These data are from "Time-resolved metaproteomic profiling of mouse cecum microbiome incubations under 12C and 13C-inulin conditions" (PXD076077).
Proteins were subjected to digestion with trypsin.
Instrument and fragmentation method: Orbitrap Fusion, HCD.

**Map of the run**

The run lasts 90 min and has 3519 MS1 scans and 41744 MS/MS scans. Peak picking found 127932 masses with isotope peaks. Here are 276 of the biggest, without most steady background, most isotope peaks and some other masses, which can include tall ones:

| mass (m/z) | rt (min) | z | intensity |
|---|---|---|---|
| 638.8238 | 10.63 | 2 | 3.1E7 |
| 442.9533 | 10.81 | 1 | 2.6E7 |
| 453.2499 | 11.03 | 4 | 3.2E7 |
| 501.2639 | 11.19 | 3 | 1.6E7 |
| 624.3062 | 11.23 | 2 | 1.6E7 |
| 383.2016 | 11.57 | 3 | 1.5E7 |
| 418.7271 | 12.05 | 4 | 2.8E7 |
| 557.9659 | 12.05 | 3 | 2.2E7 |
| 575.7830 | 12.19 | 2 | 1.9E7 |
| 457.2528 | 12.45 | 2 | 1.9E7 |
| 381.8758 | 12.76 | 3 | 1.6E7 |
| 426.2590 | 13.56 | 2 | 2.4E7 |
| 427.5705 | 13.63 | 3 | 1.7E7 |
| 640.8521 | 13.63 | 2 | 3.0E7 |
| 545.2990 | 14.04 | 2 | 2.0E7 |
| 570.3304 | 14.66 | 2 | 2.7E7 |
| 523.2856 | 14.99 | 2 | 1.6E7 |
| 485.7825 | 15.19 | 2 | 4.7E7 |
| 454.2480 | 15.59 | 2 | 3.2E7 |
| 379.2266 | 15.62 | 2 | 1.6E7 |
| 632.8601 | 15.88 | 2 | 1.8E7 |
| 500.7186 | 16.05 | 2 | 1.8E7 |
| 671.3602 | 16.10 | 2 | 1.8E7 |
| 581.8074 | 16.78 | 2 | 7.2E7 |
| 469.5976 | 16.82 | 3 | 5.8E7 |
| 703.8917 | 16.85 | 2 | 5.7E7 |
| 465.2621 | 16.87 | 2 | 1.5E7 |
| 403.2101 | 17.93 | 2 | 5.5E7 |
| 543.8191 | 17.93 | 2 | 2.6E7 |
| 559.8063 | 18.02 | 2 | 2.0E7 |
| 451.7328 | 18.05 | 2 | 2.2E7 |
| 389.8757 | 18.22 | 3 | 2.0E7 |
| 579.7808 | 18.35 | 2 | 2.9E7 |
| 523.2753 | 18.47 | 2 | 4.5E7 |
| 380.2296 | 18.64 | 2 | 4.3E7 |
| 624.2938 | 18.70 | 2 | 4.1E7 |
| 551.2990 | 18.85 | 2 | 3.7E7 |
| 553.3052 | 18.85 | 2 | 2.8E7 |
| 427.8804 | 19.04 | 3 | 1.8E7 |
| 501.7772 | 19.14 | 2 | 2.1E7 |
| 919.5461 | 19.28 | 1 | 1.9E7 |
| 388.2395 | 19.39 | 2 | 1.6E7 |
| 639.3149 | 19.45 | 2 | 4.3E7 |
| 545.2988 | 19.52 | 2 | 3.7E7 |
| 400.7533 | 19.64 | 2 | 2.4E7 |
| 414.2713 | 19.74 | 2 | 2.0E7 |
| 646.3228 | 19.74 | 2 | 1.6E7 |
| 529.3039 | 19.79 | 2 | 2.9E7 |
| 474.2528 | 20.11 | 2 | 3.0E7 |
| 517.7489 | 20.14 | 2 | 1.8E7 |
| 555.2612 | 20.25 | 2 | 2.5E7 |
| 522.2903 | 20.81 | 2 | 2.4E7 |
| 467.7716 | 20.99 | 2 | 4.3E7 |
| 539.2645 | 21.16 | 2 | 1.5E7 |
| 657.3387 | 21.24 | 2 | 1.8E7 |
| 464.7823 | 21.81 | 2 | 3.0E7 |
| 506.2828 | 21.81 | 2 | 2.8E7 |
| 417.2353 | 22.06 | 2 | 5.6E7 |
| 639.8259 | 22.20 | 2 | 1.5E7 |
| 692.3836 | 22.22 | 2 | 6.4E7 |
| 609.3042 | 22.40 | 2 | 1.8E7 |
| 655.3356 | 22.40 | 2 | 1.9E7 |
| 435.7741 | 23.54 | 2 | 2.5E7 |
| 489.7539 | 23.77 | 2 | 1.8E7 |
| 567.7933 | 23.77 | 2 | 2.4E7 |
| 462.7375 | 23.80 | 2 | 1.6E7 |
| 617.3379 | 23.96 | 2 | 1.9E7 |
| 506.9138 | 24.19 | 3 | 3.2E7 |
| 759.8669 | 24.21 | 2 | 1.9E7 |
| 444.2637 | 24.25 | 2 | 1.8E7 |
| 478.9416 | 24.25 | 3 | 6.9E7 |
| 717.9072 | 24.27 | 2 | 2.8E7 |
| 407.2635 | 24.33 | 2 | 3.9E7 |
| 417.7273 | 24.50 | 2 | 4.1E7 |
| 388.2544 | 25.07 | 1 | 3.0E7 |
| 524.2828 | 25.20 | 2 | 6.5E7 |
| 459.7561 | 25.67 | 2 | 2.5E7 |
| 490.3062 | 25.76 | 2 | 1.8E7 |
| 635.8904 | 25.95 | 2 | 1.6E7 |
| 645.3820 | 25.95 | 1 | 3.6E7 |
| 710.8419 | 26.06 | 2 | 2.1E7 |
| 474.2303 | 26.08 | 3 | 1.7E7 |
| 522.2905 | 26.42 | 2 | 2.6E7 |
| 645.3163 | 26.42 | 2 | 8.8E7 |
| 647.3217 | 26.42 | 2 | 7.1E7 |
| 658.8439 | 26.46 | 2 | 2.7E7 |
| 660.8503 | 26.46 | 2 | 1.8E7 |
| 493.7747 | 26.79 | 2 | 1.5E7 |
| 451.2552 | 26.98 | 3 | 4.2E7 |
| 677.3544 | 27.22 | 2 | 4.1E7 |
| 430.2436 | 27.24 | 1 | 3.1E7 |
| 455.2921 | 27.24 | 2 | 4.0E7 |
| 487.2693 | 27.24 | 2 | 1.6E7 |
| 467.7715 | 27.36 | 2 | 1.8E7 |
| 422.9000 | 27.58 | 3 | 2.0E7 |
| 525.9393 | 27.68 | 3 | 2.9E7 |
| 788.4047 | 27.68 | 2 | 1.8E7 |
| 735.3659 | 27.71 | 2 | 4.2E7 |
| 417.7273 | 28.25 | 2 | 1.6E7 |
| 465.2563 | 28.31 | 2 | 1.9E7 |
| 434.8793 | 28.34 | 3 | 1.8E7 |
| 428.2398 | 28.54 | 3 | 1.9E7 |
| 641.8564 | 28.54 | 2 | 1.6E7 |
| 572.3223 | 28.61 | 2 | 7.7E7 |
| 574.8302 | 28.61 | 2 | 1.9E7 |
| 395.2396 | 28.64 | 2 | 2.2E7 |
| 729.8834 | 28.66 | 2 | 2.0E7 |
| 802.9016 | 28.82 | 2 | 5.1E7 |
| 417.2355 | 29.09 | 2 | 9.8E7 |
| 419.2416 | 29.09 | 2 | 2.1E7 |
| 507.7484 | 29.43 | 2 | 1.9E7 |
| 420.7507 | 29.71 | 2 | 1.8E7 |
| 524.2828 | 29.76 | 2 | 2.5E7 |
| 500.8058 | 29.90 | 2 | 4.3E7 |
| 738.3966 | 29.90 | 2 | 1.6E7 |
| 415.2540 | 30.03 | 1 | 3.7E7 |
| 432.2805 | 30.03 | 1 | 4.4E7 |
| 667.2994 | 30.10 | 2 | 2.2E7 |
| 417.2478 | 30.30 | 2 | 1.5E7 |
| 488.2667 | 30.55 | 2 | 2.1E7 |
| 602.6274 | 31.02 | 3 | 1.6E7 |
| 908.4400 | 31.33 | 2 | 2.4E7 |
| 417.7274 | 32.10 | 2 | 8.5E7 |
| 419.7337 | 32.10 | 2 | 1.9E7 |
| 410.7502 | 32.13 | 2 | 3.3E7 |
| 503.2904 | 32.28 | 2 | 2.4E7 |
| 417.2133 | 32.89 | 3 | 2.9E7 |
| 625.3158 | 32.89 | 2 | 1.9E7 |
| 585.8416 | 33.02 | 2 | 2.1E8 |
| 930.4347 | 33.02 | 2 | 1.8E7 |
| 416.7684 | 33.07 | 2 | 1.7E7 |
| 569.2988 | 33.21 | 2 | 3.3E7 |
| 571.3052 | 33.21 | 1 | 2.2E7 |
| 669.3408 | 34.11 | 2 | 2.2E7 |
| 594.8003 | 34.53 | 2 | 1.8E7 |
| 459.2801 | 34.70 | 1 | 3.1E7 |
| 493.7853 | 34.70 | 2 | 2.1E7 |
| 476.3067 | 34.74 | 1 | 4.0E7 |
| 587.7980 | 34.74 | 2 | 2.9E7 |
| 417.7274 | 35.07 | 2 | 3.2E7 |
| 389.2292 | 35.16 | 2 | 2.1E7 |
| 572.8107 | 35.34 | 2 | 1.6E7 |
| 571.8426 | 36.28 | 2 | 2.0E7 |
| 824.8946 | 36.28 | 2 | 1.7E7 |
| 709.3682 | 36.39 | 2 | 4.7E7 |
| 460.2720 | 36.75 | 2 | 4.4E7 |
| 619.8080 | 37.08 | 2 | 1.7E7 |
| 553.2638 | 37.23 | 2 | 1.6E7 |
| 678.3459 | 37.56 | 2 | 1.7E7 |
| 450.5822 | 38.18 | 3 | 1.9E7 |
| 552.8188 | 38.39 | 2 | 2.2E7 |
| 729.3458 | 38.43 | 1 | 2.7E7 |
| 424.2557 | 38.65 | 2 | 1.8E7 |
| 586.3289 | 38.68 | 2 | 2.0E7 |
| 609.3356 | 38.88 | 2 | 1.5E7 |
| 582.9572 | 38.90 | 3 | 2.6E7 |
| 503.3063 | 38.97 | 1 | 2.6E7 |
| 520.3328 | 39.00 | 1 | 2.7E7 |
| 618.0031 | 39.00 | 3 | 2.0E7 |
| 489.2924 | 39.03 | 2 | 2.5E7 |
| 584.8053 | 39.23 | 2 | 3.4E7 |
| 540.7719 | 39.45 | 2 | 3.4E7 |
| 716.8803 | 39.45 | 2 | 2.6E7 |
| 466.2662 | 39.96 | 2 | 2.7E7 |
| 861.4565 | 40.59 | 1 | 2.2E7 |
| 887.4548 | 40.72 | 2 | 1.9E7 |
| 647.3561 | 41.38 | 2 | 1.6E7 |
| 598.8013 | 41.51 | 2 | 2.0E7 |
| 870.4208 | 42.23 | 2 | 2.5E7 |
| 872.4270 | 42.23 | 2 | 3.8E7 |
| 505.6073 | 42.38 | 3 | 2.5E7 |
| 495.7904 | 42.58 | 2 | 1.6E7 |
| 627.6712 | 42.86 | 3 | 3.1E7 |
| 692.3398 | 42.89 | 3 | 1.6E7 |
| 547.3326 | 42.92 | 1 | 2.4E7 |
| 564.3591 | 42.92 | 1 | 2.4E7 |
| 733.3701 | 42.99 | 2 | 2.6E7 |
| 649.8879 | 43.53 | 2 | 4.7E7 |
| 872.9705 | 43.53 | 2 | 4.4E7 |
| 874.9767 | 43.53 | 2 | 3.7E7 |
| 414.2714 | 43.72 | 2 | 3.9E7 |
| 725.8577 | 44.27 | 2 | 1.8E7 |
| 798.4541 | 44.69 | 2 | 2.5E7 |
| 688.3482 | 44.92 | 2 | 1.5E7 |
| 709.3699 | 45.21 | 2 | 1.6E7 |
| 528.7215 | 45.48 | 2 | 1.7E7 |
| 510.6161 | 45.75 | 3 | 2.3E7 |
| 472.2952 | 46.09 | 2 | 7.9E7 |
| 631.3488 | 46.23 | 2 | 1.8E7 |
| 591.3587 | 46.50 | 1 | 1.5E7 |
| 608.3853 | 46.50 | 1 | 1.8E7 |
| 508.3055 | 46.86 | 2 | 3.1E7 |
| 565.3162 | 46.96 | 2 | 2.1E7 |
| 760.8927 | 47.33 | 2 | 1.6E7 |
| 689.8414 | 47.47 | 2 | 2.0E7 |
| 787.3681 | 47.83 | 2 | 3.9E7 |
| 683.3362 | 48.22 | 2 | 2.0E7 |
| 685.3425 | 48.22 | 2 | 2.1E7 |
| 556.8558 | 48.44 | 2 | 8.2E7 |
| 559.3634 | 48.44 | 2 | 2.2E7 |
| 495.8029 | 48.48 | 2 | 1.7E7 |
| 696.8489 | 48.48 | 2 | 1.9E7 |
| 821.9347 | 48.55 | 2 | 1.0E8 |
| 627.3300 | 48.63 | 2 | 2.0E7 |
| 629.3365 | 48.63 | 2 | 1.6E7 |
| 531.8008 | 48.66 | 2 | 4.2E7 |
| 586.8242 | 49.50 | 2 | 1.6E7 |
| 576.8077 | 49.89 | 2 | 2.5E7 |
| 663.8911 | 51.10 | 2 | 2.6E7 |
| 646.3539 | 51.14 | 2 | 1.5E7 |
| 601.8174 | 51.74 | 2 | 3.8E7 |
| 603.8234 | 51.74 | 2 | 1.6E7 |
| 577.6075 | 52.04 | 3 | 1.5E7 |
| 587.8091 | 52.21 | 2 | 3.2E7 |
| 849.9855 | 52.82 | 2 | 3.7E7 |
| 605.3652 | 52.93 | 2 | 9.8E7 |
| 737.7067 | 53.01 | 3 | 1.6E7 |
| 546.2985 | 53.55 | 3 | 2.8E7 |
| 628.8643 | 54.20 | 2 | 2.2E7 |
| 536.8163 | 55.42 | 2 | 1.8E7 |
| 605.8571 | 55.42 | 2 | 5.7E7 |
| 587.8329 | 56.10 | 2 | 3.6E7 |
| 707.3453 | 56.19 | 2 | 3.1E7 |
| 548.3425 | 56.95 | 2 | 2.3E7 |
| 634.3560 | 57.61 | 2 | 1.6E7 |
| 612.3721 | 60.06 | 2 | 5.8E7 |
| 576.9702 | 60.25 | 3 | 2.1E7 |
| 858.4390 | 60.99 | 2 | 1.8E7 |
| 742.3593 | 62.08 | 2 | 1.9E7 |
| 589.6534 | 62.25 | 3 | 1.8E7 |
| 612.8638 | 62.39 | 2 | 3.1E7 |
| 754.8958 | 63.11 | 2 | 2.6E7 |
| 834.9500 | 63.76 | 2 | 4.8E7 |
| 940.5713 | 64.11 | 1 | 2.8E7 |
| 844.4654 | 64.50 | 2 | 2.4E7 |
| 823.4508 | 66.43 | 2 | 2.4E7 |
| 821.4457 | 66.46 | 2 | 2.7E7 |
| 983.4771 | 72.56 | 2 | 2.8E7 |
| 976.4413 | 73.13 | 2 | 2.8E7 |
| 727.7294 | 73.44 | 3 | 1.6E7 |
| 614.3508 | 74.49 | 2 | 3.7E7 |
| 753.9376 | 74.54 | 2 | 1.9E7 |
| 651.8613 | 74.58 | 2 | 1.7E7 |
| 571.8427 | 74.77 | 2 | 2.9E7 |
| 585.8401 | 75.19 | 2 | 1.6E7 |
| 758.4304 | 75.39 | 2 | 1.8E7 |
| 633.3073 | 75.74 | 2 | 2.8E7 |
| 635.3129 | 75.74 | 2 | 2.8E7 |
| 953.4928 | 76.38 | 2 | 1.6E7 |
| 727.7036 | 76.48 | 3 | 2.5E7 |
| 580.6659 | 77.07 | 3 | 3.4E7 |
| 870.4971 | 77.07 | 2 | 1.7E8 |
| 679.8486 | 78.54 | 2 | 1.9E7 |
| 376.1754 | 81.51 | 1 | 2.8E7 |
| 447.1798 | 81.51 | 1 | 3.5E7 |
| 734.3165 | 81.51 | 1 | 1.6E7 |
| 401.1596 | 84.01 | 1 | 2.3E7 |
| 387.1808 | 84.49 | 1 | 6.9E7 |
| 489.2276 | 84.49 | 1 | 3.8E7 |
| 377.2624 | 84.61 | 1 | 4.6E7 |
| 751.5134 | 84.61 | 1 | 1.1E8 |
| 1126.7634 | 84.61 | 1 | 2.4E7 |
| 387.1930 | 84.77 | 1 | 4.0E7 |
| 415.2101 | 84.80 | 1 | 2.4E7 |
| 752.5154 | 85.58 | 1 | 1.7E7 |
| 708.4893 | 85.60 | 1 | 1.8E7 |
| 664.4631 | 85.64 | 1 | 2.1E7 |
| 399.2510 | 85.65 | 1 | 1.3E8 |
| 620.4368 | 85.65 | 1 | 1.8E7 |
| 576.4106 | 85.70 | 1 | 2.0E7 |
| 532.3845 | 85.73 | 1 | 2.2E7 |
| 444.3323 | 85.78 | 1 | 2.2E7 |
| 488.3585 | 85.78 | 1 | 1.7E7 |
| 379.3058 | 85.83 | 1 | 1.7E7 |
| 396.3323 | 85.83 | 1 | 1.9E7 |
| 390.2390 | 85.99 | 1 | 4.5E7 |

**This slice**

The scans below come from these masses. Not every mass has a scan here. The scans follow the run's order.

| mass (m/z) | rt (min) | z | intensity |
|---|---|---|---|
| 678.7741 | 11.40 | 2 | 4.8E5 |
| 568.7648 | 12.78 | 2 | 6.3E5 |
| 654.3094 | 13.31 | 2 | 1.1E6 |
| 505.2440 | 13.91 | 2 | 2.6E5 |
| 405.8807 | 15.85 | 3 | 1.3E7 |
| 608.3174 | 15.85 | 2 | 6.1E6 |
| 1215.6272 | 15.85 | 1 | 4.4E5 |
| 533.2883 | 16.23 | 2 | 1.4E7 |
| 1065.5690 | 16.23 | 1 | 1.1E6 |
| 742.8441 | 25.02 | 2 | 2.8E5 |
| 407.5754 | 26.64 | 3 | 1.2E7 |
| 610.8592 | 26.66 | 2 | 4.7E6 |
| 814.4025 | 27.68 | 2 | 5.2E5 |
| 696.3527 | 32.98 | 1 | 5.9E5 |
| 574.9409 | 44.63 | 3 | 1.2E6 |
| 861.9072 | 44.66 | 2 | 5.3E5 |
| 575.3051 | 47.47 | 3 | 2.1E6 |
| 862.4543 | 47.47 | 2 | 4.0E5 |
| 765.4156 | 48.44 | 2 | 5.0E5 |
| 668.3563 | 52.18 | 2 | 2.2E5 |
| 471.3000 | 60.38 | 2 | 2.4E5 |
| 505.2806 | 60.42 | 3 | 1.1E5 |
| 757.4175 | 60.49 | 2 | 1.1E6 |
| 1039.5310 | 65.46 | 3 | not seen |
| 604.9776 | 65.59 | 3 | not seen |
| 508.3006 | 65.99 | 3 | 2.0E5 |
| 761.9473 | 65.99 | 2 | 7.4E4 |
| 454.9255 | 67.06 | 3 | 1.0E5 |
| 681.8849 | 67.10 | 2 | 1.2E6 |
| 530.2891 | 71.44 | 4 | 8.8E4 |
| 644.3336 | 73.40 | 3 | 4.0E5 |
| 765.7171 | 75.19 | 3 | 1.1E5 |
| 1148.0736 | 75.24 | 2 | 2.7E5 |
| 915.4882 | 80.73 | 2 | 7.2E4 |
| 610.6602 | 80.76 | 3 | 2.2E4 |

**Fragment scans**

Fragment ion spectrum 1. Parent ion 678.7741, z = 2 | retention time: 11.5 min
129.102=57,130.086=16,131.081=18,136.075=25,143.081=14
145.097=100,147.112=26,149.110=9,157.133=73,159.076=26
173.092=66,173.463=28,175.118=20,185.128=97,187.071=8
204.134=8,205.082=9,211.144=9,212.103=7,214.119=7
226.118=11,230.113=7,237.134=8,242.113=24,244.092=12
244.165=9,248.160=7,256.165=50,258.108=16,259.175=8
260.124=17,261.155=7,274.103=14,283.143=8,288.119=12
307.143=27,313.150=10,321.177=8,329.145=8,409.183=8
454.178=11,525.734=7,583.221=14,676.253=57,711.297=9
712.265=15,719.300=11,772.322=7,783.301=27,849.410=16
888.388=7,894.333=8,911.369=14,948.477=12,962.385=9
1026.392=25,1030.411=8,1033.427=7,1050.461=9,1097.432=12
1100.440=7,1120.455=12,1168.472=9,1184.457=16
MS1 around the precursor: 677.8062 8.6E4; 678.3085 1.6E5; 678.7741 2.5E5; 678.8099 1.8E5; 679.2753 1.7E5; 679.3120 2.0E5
Interpretation: TASADQAEEM[Oxidation]C[Carbamidomethyl]K (0.99)
Assignments: {"y1-H2O": 129.102, "y1-NH3": 130.086, "a2": 145.097, "y1": 147.112, "b2": 173.092, "internal-ASA-H2O": 212.103, "internal-ASA": 230.113, "b3-H2O": 242.113, "b3": 260.124, "internal-SAD": 274.103, "y2": 307.143, "b4-H2O": 313.150, "internal-QAE": 329.145, "y3": 454.178, "y4": 583.221, "y5": 712.265, "y6-CH4SO": 719.300, "y6": 783.301, "y7-NH3": 894.333, "y8-CH4SO": 962.385, "y8": 1026.392, "y9-CH4SO": 1033.427, "y9": 1097.432, "y10-CH4SO": 1120.455, "y10": 1184.457}

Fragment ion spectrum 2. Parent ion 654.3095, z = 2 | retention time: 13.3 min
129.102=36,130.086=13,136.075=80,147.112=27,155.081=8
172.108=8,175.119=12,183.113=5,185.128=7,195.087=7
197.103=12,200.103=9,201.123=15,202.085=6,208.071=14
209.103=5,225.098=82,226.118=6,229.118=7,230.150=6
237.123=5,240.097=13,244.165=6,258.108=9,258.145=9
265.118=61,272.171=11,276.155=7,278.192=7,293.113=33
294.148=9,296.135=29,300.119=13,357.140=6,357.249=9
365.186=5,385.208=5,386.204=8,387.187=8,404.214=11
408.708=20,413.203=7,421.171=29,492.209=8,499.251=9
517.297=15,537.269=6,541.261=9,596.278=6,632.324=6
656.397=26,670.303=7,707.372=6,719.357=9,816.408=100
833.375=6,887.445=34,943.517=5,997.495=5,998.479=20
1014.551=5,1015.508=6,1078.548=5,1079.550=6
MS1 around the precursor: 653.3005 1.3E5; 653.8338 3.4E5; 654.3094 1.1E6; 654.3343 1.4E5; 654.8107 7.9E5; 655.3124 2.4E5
Interpretation: YEQAPSDIQEK (0.99)
Assignments: {"y1-H2O": 129.102, "y1-NH3": 130.086, "imm(Y)": 136.075, "y1": 147.112, "internal-QA-CO": 172.108, "internal-QA": 200.103, "internal-DI-CO": 201.123, "internal-DI": 229.118, "internal-EQ-H2O": 240.097, "internal-EQ": 258.108, "y2-H2O": 258.145, "a2": 265.118, "y2": 276.155, "b2": 293.113, "internal-PSD": 300.119, "y3-H2O": 386.204, "y3-NH3": 387.187, "y3": 404.214, "y7++": 408.708, "internal-PSDI": 413.203, "b3": 421.171, "b4": 492.209, "y9-H2O++": 499.251, "y4": 517.297, "internal-PSDIQ": 541.261, "y5": 632.324, "internal-PSDIQE": 670.303, "y6": 719.357, "y7": 816.408, "y8": 887.445, "y9-H2O": 997.495, "y9-NH3": 998.479, "y9": 1015.508}

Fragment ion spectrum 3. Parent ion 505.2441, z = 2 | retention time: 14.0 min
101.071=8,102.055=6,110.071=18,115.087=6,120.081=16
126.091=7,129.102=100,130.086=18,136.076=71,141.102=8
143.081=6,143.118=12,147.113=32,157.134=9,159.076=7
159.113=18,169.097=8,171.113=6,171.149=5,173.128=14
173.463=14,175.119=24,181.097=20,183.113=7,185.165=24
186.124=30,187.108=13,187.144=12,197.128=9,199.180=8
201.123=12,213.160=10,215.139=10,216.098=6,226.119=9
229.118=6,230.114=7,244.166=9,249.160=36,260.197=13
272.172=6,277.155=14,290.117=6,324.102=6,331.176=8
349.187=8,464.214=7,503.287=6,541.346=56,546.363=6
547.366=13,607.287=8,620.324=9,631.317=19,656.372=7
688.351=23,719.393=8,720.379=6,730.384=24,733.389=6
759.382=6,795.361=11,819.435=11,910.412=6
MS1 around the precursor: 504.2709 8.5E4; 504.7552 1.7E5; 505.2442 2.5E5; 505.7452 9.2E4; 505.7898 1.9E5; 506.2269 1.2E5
Interpretation: VSGAM[Oxidation]IMER (0.55) / VSGAMIM[Oxidation]ER (0.30)
Same sequence; the site is what is uncertain.
Assignments for the leading candidate: {"imm(E)": 102.055, "a2": 159.113, "b2-H2O": 169.097, "y1": 175.119, "b2": 187.108, "b3-H2O": 226.119, "y7-CH4SO": 759.382, "y8": 910.412}

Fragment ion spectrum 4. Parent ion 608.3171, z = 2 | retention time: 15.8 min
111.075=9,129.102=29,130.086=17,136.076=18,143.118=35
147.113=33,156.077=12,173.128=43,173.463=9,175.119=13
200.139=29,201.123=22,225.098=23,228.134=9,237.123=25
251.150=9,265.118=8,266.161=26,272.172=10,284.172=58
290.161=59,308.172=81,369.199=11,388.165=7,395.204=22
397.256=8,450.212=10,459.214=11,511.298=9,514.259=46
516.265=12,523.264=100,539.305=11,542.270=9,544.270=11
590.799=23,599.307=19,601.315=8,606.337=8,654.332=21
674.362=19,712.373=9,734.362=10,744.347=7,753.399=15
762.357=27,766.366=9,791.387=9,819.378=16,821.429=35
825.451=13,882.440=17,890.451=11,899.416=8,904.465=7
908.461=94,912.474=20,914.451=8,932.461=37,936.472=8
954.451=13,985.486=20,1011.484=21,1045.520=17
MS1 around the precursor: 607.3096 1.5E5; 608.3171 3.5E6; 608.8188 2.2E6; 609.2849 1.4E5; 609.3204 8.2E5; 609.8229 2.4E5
Interpretation: GIHSFYNLHK (0.99)
Assignments: {"y1-H2O": 129.102, "y1-NH3": 130.086, "imm(Y)": 136.076, "a2": 143.118, "y1": 147.113, "internal-NL-CO": 200.139, "internal-HS": 225.098, "internal-NL": 228.134, "internal-IH": 251.150, "y2-H2O": 266.161, "y2": 284.172, "b3-H2O": 290.161, "b3": 308.172, "b4": 395.204, "y3": 397.256, "y4": 511.298, "y8-H2O++": 514.259, "y8++": 523.264, "b5": 542.270, "precursor-H2O++": 599.307, "y5": 674.362, "a7": 791.387, "b7": 819.378, "y6": 821.429, "y7-H2O": 890.451, "a8": 904.465, "y7": 908.461, "b8-H2O": 914.451, "b8": 932.461, "y8": 1045.520}

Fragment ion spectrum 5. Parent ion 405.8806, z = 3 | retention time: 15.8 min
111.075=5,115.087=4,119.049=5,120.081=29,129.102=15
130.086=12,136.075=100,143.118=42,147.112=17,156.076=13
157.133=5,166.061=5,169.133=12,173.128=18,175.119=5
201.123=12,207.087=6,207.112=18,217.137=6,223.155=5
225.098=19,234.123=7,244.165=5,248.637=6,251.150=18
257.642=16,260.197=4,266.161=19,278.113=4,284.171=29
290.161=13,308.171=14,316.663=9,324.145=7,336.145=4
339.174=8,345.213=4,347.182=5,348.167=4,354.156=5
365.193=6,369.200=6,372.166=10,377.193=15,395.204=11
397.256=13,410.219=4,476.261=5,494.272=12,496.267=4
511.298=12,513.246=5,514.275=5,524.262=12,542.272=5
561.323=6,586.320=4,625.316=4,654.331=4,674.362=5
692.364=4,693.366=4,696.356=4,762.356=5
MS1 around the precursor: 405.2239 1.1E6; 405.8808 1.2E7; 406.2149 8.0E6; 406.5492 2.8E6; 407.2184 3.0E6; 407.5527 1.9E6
Same neutral mass as scan 4, at another charge and at about the same time. Shared peaks include that scan's b3, b4, b5, y1, y2, y3, y4 and y5.
Interpretation: GIHSFYNLHK (0.99)
Assignments: {"imm(F)": 120.081, "y1-H2O": 129.102, "y1-NH3": 130.086, "imm(Y)": 136.075, "a2": 143.118, "y1": 147.112, "internal-HS-H2O": 207.087, "internal-IH-CO": 223.155, "internal-HS": 225.098, "internal-IH": 251.150, "y2-H2O": 266.161, "internal-YN": 278.113, "y2": 284.171, "b3-H2O": 290.161, "b3": 308.171, "internal-HSF-H2O": 354.156, "internal-NLH": 365.193, "internal-HSF": 372.166, "b4-H2O": 377.193, "b4": 395.204, "y3": 397.256, "y4-NH3": 494.272, "y4": 511.298, "a5": 514.275, "b5-H2O": 524.262, "b5": 542.272, "y5": 674.362}

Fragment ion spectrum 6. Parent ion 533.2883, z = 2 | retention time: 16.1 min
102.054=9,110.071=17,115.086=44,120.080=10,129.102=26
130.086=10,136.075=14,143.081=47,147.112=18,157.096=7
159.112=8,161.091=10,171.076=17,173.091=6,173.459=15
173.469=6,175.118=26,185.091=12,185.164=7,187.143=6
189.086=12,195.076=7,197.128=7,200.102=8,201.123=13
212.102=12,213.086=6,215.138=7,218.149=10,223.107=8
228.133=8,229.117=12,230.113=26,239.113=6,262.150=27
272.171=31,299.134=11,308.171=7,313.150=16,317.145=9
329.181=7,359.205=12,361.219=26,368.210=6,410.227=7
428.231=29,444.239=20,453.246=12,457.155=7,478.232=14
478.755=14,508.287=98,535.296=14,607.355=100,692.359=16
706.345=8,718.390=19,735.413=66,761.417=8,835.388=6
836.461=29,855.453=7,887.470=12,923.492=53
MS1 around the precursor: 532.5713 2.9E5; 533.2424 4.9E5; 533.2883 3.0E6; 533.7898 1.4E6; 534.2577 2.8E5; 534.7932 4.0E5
Interpretation: AASTQVFVSR (0.99)
Assignments: {"a2": 115.086, "imm(F)": 120.080, "b2": 143.081, "internal-ST-CO": 161.091, "internal-ST-H2O": 171.076, "y1": 175.118, "internal-ST": 189.086, "b3-H2O": 212.102, "internal-QV": 228.133, "b3": 230.113, "y2": 262.150, "internal-STQ-H2O": 299.134, "b4-H2O": 313.150, "internal-STQ": 317.145, "internal-TQV": 329.181, "y6-H2O++": 359.205, "y3": 361.219, "y6++": 368.210, "y8-H2O++": 453.246, "y4": 508.287, "y5": 607.355, "y6-NH3": 718.390, "y6": 735.413, "y7": 836.461, "y8": 923.492}

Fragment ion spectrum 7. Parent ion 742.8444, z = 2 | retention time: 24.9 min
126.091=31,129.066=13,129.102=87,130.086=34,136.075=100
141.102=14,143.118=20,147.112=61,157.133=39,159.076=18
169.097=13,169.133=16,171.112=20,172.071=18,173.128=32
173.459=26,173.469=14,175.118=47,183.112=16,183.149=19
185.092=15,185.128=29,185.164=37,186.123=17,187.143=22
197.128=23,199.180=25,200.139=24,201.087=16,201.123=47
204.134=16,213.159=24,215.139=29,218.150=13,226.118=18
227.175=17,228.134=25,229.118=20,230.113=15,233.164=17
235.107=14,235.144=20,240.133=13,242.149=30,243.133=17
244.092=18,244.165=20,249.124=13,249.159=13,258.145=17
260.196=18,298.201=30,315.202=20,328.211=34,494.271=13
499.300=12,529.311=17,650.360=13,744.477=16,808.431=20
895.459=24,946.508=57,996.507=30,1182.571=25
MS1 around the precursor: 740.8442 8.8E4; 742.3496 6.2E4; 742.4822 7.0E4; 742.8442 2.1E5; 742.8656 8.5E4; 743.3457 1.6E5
Interpretation: unidentified

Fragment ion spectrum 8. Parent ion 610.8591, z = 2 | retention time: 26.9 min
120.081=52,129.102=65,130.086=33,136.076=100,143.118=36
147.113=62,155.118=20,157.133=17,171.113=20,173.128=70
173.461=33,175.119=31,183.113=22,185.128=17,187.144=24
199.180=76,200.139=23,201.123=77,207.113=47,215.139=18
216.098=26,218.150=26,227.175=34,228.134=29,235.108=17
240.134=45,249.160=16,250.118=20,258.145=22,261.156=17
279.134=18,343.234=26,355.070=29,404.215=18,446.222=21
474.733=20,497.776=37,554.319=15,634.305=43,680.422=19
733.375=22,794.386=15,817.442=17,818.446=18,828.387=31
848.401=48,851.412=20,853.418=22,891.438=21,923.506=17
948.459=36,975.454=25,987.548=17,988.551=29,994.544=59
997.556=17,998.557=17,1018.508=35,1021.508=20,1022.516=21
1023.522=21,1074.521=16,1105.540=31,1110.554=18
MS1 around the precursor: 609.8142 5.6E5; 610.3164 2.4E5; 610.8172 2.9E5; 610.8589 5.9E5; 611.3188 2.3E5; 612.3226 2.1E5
Interpretation: IIADQAHLLAR (0.90)
Assignments: {"y1": 175.119, "a2": 199.180, "b2": 227.175, "y9++": 497.776, "y10++": 554.319, "y6": 680.422, "y8": 923.506, "y9": 994.544}

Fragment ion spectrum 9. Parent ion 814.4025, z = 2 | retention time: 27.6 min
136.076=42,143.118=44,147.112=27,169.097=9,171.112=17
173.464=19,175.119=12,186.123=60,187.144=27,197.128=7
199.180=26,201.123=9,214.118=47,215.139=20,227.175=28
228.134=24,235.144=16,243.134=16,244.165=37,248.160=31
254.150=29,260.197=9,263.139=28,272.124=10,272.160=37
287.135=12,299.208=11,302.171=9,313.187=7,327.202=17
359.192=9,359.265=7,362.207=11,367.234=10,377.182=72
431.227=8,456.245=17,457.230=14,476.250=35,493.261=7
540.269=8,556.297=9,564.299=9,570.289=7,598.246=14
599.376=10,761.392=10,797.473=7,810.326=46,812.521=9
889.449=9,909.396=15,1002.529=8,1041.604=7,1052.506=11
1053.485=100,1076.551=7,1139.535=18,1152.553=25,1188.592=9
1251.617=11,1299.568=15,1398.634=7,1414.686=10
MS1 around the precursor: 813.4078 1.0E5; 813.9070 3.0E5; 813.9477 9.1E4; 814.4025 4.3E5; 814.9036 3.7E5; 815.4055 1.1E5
Interpretation: NVYVVPEQEKPDPN (0.65) / something else (0.35)
Assignments: {"imm(Y)": 136.076, "a2": 186.123, "b2": 214.118, "internal-VYV": 362.207, "b3": 377.182, "b4": 476.250, "y5": 570.289, "y9": 1053.485, "y10": 1152.553, "y11": 1251.617, "y12": 1414.686}

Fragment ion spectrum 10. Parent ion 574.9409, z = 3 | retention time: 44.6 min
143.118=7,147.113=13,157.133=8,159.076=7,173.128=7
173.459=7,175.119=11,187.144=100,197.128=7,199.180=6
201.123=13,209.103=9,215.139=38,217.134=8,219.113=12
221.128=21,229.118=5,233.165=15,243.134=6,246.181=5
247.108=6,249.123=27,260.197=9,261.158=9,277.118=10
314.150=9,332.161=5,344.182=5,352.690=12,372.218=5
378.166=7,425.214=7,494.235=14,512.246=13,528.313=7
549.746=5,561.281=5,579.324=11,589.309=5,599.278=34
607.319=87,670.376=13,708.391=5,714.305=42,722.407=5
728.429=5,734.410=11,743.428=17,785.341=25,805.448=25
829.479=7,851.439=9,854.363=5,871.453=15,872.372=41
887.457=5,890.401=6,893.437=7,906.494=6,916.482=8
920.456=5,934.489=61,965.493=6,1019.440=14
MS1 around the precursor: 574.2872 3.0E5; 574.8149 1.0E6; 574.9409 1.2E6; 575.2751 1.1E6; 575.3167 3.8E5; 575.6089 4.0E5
Interpretation: AHGIDLPFSADSSYSR (0.99)
Assignments: {"y1": 175.119, "b2": 209.103, "internal-PFS-H2O": 314.150, "internal-PFS": 332.161, "b7++": 352.690, "y3": 425.214, "b5": 494.235, "y4": 512.246, "y10-H2O++": 549.746, "a6": 579.324, "b6-H2O": 589.309, "y5": 599.278, "b6": 607.319, "y6": 714.305, "y7": 785.341, "b8": 851.439, "y8-H2O": 854.363, "y8": 872.372, "b9-H2O": 920.456, "y9": 1019.440}

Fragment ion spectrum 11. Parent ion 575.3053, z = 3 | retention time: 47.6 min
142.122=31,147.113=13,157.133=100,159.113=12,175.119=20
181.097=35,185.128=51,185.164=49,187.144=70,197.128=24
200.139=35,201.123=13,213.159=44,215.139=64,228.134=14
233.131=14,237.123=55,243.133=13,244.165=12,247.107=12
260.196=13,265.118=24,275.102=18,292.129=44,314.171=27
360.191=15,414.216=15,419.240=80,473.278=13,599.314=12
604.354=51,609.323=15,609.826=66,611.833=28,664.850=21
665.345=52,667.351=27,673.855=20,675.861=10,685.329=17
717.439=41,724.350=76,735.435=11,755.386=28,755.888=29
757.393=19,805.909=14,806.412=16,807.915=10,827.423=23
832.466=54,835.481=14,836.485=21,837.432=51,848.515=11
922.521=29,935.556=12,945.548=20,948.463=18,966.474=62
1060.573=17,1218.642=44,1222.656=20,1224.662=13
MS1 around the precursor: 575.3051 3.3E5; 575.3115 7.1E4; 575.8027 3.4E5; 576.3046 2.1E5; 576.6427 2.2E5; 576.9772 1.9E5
Interpretation: ITYQGTDIDLGKPFR (0.99)
Assignments: {"y1": 175.119, "a2": 187.144, "b2-H2O": 197.128, "b2": 215.139, "b3-H2O": 360.191, "y3": 419.240, "y8++": 473.278, "y5": 604.354, "y11++": 609.826, "y12-H2O++": 664.850, "y12-NH3++": 665.345, "y12++": 673.855, "y6": 717.439, "y13++": 755.386, "y13++ iso1": 755.888, "y14++": 805.909, "y14++ iso1": 806.412, "y7": 832.466, "y8": 945.548, "y9": 1060.573, "y11": 1218.642}

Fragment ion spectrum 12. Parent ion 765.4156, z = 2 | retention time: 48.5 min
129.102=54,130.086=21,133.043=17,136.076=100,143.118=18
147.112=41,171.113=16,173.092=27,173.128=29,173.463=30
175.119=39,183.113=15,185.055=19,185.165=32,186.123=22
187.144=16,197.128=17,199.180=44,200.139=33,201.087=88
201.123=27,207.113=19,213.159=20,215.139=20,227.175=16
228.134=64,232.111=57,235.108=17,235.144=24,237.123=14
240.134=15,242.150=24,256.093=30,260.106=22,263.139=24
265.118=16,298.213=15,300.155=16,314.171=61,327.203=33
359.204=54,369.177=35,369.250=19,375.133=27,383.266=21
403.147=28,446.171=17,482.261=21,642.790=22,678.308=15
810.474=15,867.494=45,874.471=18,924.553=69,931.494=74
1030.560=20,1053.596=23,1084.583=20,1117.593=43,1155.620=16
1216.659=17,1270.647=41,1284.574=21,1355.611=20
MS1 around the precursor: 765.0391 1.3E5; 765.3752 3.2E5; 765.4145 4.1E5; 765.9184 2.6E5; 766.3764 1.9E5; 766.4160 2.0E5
Interpretation: AEIVSVGPLM[Oxidation]GEAIK (0.99)
Assignments: {"y1-H2O": 129.102, "y1-NH3": 130.086, "y1": 147.112, "a2": 173.092, "b2": 201.087, "b3": 314.171, "b5-H2O": 482.261, "y8-CH4SO": 810.474, "y9-CH4SO": 867.494, "y8": 874.471, "y9": 931.494, "y10": 1030.560, "y11-CH4SO": 1053.596, "y11": 1117.593, "y12": 1216.659}

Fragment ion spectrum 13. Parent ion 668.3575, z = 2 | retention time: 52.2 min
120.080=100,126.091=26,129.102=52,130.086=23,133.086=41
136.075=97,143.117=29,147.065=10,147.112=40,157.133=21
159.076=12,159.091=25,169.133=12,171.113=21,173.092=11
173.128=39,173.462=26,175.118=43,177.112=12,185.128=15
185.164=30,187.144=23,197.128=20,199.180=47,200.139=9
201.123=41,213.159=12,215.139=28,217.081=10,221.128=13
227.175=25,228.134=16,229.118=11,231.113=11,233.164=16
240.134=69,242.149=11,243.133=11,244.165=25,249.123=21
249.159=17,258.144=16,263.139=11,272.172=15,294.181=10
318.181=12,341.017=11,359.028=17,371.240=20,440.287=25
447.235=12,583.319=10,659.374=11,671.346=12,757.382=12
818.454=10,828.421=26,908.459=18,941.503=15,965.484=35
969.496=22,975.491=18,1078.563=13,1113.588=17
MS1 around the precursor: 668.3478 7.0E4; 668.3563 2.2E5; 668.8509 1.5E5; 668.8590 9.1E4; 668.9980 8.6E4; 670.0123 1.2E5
Interpretation: GTVIGAYNLNWK (0.99)
Assignments: {"y1-H2O": 129.102, "y1-NH3": 130.086, "imm(Y)": 136.075, "y1": 147.112, "b2": 159.076, "imm(W)": 159.091, "b3-H2O": 240.134, "internal-IGA": 242.149, "b3": 258.144, "y3": 447.235, "y7": 908.459, "y8": 965.484, "y9": 1078.563}

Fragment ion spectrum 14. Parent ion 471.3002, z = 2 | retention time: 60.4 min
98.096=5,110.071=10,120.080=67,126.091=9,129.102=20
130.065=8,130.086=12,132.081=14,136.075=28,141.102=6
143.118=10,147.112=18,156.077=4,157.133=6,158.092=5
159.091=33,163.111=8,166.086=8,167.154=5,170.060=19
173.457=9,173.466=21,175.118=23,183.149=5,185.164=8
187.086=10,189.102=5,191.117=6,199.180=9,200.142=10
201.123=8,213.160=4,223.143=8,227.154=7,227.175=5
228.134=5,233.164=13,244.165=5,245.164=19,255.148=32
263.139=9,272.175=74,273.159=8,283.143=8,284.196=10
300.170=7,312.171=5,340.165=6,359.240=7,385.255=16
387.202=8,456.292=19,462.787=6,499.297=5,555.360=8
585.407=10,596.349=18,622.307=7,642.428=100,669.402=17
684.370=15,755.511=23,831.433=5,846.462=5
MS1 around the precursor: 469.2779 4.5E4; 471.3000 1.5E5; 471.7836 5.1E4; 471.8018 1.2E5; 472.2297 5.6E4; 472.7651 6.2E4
Interpretation: WIGLLIAR (0.99)
Assignments: {"y1-NH3": 158.092, "imm(W)": 159.091, "y1": 175.118, "a2": 272.175, "internal-IGL": 284.196, "b2": 300.170, "y3": 359.240, "precursor-NH3++": 462.787, "y5": 585.407, "y6": 642.428, "y7": 755.511}

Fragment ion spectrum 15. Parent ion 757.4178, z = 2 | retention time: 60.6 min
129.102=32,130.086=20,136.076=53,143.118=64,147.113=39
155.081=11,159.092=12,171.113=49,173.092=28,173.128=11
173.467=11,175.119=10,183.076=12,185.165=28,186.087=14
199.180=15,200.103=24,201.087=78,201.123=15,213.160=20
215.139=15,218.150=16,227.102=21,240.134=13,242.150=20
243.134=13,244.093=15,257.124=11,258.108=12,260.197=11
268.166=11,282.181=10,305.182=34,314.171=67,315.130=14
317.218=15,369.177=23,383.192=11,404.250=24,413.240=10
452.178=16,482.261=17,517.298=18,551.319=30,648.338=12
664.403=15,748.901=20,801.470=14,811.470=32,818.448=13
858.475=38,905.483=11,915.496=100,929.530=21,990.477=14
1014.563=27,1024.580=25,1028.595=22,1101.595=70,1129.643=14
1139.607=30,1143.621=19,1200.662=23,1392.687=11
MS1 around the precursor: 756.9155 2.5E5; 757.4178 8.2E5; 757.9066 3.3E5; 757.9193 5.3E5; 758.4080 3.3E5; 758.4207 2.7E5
Relative to scan 12, this peptide measures about 16.00 Da lighter. Recurring here: that scan's b2, b3 and y1. Shifted by that mass: that scan's y8 to 858.475, y9 to 915.496, y10 to 1014.563, y11 to 1101.595, y12 to 1200.662.
Interpretation: AEIVSVGPLMGEAIK (0.99)
Assignments: {"y1-H2O": 129.102, "y1-NH3": 130.086, "y1": 147.113, "a2": 173.092, "b2-H2O": 183.076, "b2": 201.087, "internal-GEA": 258.108, "y2": 260.197, "internal-GPL": 268.166, "b3": 314.171, "b4": 413.240, "b5-H2O": 482.261, "y5": 517.298, "y6": 648.338, "precursor-NH3++": 748.901, "y8": 858.475, "y9": 915.496, "y10": 1014.563, "y11": 1101.595, "y12": 1200.662}

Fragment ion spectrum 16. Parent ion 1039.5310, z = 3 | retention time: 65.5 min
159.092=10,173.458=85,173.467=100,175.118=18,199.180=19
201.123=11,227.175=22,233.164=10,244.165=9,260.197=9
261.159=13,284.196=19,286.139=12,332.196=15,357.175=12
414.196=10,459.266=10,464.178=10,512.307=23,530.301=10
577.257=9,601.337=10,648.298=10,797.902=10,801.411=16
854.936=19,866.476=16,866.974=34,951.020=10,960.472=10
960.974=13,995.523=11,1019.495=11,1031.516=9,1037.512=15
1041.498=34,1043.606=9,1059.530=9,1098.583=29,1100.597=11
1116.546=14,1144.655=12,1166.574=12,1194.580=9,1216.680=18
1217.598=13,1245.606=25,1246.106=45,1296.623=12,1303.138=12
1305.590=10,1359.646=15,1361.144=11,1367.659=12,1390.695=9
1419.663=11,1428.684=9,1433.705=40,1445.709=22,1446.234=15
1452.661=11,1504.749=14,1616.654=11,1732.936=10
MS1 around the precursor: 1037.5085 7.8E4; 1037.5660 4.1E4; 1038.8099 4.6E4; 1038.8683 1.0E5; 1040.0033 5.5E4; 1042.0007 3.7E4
Interpretation: IIGIDLGTTN[Deamidated]SC[Carbamidomethyl]VAVMEGGKPTVIANAEGAR isolated at M+1 (0.85) / something else (0.15)
Assignments: {"y1": 175.118, "a2": 199.180, "b2": 227.175, "b3": 284.196, "b5": 512.307, "y8": 801.411, "y11": 1098.583, "y22++": 1116.546, "y24++": 1217.598, "y25++": 1246.106}

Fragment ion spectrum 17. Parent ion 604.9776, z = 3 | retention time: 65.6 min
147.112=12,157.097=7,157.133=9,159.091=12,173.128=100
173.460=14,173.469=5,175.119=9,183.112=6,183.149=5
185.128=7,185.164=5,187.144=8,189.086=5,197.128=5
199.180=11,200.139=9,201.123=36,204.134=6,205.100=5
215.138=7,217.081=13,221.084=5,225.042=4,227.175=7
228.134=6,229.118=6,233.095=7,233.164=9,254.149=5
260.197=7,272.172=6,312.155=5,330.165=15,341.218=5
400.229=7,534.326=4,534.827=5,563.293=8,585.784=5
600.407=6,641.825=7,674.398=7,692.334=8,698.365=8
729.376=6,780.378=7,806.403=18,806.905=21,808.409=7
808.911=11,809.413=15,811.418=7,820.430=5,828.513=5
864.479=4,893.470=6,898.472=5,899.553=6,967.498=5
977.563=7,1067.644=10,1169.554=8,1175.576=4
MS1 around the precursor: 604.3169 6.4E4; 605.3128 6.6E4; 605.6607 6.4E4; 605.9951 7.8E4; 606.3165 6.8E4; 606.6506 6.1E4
Interpretation: SLSELLSDFKEYPQR isolated at M+1 (0.98)
Assignments: {"a2": 173.128, "y1": 175.119, "b2-H2O": 183.112, "b2": 201.123, "internal-LSE-H2O": 312.155, "internal-LSE": 330.165, "y3": 400.229, "y4": 563.293, "y10++": 641.825, "y5": 692.334, "y11++": 698.365, "y13++": 806.403, "y13++ iso1": 806.905, "y6": 820.430, "y7": 967.498, "y9": 1169.554}

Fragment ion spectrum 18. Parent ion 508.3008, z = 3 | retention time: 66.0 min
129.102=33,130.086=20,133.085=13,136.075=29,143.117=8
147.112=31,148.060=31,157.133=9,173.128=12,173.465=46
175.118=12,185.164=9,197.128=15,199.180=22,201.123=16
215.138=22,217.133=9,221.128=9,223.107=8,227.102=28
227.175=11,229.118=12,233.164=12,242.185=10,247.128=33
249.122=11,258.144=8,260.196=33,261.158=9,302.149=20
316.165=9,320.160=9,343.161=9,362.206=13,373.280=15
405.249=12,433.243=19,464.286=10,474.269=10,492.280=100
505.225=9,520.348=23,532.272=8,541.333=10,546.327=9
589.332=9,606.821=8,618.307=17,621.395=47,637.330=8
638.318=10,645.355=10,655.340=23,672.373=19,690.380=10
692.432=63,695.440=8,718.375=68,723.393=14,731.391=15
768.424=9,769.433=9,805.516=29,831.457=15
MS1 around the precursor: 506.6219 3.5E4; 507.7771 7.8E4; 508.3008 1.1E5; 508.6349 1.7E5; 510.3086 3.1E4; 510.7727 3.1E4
Interpretation: KLSYPELATFIIK (0.99)
Assignments: {"y1-H2O": 129.102, "y1-NH3": 130.086, "imm(Y)": 136.075, "y1": 147.112, "internal-LS-CO": 173.128, "internal-II-CO": 199.180, "internal-LS": 201.123, "internal-TF-CO": 221.128, "internal-PE": 227.102, "internal-II": 227.175, "internal-FI-CO": 233.164, "b2": 242.185, "internal-TF": 249.122, "y2": 260.196, "internal-FI": 261.158, "internal-ATF-H2O": 302.149, "internal-ATF": 320.160, "internal-TFI": 362.206, "y3": 373.280, "internal-LATF": 433.243, "a4": 464.286, "b4-H2O": 474.269, "b4": 492.280, "y4": 520.348, "b5": 589.332, "y5": 621.395, "a6": 690.380, "y6": 692.432, "b6": 718.375, "y7": 805.516, "b7": 831.457}

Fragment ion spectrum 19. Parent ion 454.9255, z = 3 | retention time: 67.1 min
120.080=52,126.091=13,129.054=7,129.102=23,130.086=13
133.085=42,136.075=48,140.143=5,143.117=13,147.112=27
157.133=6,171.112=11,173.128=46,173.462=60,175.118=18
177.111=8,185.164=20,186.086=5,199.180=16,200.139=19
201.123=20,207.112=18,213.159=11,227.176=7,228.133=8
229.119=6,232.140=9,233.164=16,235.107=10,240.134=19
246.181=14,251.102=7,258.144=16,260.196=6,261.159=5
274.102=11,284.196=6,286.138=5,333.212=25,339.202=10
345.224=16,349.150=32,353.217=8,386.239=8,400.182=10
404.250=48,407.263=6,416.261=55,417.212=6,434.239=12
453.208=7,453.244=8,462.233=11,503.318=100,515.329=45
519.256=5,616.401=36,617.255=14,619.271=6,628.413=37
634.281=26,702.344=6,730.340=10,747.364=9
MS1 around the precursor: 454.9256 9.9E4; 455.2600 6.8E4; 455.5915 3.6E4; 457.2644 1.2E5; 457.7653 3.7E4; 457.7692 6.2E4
Interpretation: YANIGDIIVASVK (0.99)
Assignments: {"y1-H2O": 129.102, "y1-NH3": 130.086, "imm(Y)": 136.075, "y1": 147.112, "a2": 207.112, "b2": 235.107, "internal-VAS-H2O": 240.134, "y2": 246.181, "internal-VAS": 258.144, "internal-IVA": 284.196, "internal-IGD": 286.138, "y3": 333.212, "b3": 349.150, "y4-H2O": 386.239, "internal-NIGD": 400.182, "y4": 404.250, "a4": 434.239, "b4": 462.233, "y5": 503.318, "b5": 519.256, "y6": 616.401, "b6-NH3": 617.255, "b6": 634.281, "b7-NH3": 730.340, "b7": 747.364}

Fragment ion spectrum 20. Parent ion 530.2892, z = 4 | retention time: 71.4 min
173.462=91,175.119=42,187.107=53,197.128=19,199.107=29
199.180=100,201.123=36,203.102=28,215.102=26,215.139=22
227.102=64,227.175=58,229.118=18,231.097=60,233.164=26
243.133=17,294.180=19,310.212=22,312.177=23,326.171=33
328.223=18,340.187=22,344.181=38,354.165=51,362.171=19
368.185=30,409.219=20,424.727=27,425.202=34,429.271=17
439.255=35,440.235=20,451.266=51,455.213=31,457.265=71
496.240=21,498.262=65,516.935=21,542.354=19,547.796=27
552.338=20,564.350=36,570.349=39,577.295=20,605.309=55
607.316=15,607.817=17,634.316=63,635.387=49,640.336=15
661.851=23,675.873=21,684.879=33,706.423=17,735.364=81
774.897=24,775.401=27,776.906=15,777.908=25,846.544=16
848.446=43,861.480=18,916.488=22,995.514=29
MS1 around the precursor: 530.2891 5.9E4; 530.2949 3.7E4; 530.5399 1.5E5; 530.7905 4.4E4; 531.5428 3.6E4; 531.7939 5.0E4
Interpretation: ILTEIPEIDVFLTGHQHR (0.99)
Assignments: {"y1": 175.119, "internal-DV-CO": 187.107, "internal-LT-H2O": 197.128, "internal-PE-CO": 199.107, "a2": 199.180, "internal-ID-CO": 201.123, "internal-TE-CO": 203.102, "internal-DV": 215.102, "internal-LT": 215.139, "internal-PE": 227.102, "b2": 227.175, "internal-ID": 229.118, "internal-TE": 231.097, "internal-EI": 243.133, "b3-H2O": 310.212, "y2": 312.177, "internal-LTE-H2O": 326.171, "b3": 328.223, "internal-EIP": 340.187, "internal-LTE": 344.181, "internal-DVF": 362.171, "y6++": 368.185, "internal-LTGH": 409.219, "y7++": 424.727, "a4": 429.271, "b4-H2O": 439.255, "y3": 440.235, "internal-PEID": 455.213, "b4": 457.265, "y8++": 498.262, "y13+++": 516.935, "a5": 542.354, "y9++": 547.796, "b5-H2O": 552.338, "b5": 570.349, "y4": 577.295, "y10++": 605.309, "y5": 634.316, "y11++": 661.851, "y6": 735.364, "y13++": 774.897, "y13++ iso1": 775.401, "y7": 848.446, "y8": 995.514}

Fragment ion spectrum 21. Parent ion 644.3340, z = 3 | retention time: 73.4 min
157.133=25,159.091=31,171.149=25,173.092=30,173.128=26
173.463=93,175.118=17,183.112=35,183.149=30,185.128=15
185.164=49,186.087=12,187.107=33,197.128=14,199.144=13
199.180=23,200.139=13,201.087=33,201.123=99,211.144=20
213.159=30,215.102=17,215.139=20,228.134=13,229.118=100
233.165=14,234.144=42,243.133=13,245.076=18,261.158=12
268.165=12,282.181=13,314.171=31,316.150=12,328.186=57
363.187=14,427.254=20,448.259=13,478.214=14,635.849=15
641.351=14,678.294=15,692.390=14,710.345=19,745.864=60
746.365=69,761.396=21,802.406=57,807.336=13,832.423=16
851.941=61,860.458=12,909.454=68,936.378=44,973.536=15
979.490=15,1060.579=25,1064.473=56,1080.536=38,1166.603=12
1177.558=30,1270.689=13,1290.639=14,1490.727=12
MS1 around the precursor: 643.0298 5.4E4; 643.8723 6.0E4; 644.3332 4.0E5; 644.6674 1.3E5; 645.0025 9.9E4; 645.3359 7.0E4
Interpretation: IDVIAELLKEEAEDESK (0.99)
Assignments: {"internal-IA-CO": 157.133, "y3-H2O++": 173.092, "internal-IA": 185.128, "internal-VI-CO": 185.164, "internal-DV-CO": 187.107, "internal-AE": 201.087, "a2": 201.123, "internal-VI": 213.159, "internal-DV": 215.102, "internal-EL-CO": 215.139, "b2": 229.118, "y2": 234.144, "internal-EL": 243.133, "internal-ED": 245.076, "internal-IAE": 314.171, "b3": 328.186, "y3": 363.187, "internal-IAEL": 427.254, "y4": 478.214, "b6": 641.351, "y6": 678.294, "y12++": 710.345, "y13++": 745.864, "y13++ iso1": 746.365, "y14++": 802.406, "y7": 807.336, "y15++": 851.941, "y16++": 909.454, "y8": 936.378, "y9": 1064.473, "y10": 1177.558, "y11": 1290.639, "y13": 1490.727}

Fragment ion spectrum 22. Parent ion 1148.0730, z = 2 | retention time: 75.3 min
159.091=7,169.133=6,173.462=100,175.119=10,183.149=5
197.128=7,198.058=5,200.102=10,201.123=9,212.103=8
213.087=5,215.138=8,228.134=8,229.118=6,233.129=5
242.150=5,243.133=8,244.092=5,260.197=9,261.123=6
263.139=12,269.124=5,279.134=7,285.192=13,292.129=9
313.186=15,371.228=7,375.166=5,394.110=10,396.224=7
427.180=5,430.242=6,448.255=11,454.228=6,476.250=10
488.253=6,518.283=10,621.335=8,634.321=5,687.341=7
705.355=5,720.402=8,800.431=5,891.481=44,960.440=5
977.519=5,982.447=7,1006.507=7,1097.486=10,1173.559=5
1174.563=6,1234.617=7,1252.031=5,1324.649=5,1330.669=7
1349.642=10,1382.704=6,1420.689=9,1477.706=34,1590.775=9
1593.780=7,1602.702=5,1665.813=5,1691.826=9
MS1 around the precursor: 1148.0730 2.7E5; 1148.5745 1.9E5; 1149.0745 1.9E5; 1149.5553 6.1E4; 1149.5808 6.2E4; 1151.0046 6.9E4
Interpretation: AAGLYQTIGADIDDPYIEELK (0.99)
Assignments: {"b3": 200.102, "internal-AGL": 242.150, "internal-GAD": 244.092, "y2": 260.197, "a4": 285.192, "b4": 313.186, "y3-H2O": 371.228, "a5": 448.255, "b5": 476.250, "y4": 518.283, "b7-H2O": 687.341, "b7": 705.355, "b8-H2O": 800.431, "y7": 891.481, "y8": 1006.507, "y10": 1234.617, "y11": 1349.642, "y12": 1420.689, "y13": 1477.706, "y14": 1590.775, "y15": 1691.826}

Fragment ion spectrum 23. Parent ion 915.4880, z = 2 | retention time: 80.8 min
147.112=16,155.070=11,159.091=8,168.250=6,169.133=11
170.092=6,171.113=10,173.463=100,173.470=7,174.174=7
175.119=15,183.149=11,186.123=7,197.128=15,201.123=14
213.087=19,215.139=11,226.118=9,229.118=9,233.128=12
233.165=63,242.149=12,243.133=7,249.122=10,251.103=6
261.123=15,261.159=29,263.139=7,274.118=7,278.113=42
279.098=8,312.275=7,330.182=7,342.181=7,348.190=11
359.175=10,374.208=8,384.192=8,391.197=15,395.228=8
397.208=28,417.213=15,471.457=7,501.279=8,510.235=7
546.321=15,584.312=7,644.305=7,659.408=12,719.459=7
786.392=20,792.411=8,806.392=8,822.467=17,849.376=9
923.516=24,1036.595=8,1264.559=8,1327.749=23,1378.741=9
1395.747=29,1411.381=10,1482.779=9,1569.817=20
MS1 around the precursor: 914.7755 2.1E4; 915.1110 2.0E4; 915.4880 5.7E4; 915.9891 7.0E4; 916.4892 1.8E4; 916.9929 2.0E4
Interpretation: FLSSPDFLTYLANTLK (0.99)
Assignments: {"y1": 147.112, "a2": 233.165, "b2": 261.159, "b3-H2O": 330.182, "b3": 348.190, "b4-H2O": 417.213, "y5": 546.321, "y6": 659.408, "y7": 822.467, "y8": 923.516, "y9": 1036.595, "y12": 1395.747, "y13": 1482.779, "y14": 1569.817}

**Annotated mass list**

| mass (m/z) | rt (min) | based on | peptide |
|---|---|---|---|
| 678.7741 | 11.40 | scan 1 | TASADQAEEM[Oxidation]C[Carbamidomethyl]K |
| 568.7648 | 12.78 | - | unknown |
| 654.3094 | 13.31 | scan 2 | YEQAPSDIQEK |
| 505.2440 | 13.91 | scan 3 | VSGAM[Oxidation]IMER (site uncertain) |
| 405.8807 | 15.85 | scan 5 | GIHSFYNLHK |
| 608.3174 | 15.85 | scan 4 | GIHSFYNLHK |
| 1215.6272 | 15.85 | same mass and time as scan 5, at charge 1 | GIHSFYNLHK |
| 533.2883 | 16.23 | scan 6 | AASTQVFVSR |
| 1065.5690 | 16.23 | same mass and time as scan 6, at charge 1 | AASTQVFVSR |
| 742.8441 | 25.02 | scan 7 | unknown |
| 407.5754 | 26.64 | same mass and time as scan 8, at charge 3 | IIADQAHLLAR |
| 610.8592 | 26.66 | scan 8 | IIADQAHLLAR |
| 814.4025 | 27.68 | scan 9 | NVYVVPEQEKPDPN (uncertain) |
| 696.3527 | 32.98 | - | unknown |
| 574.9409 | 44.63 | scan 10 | AHGIDLPFSADSSYSR |
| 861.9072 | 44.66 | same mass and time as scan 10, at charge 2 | AHGIDLPFSADSSYSR |
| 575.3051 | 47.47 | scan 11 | ITYQGTDIDLGKPFR |
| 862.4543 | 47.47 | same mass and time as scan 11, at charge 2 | ITYQGTDIDLGKPFR |
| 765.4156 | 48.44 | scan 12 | AEIVSVGPLM[Oxidation]GEAIK |
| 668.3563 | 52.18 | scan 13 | GTVIGAYNLNWK |
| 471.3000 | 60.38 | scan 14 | WIGLLIAR |
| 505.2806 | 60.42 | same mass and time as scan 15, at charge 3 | AEIVSVGPLMGEAIK |
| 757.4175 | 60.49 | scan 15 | AEIVSVGPLMGEAIK |
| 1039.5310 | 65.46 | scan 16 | IIGIDLGTTN[Deamidated]SC[Carbamidomethyl]VAVMEGGKPTVIANAEGAR isolated at M+1 |
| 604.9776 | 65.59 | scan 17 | SLSELLSDFKEYPQR isolated at M+1 |
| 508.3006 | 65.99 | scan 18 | KLSYPELATFIIK |
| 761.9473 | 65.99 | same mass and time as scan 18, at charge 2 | KLSYPELATFIIK |
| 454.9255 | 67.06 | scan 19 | YANIGDIIVASVK |
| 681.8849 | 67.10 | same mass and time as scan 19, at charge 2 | YANIGDIIVASVK |
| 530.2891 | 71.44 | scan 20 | ILTEIPEIDVFLTGHQHR |
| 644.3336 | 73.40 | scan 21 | IDVIAELLKEEAEDESK |
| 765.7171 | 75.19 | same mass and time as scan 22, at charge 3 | AAGLYQTIGADIDDPYIEELK |
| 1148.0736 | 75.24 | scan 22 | AAGLYQTIGADIDDPYIEELK |
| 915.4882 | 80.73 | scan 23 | FLSSPDFLTYLANTLK |
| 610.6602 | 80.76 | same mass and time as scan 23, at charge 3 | FLSSPDFLTYLANTLK |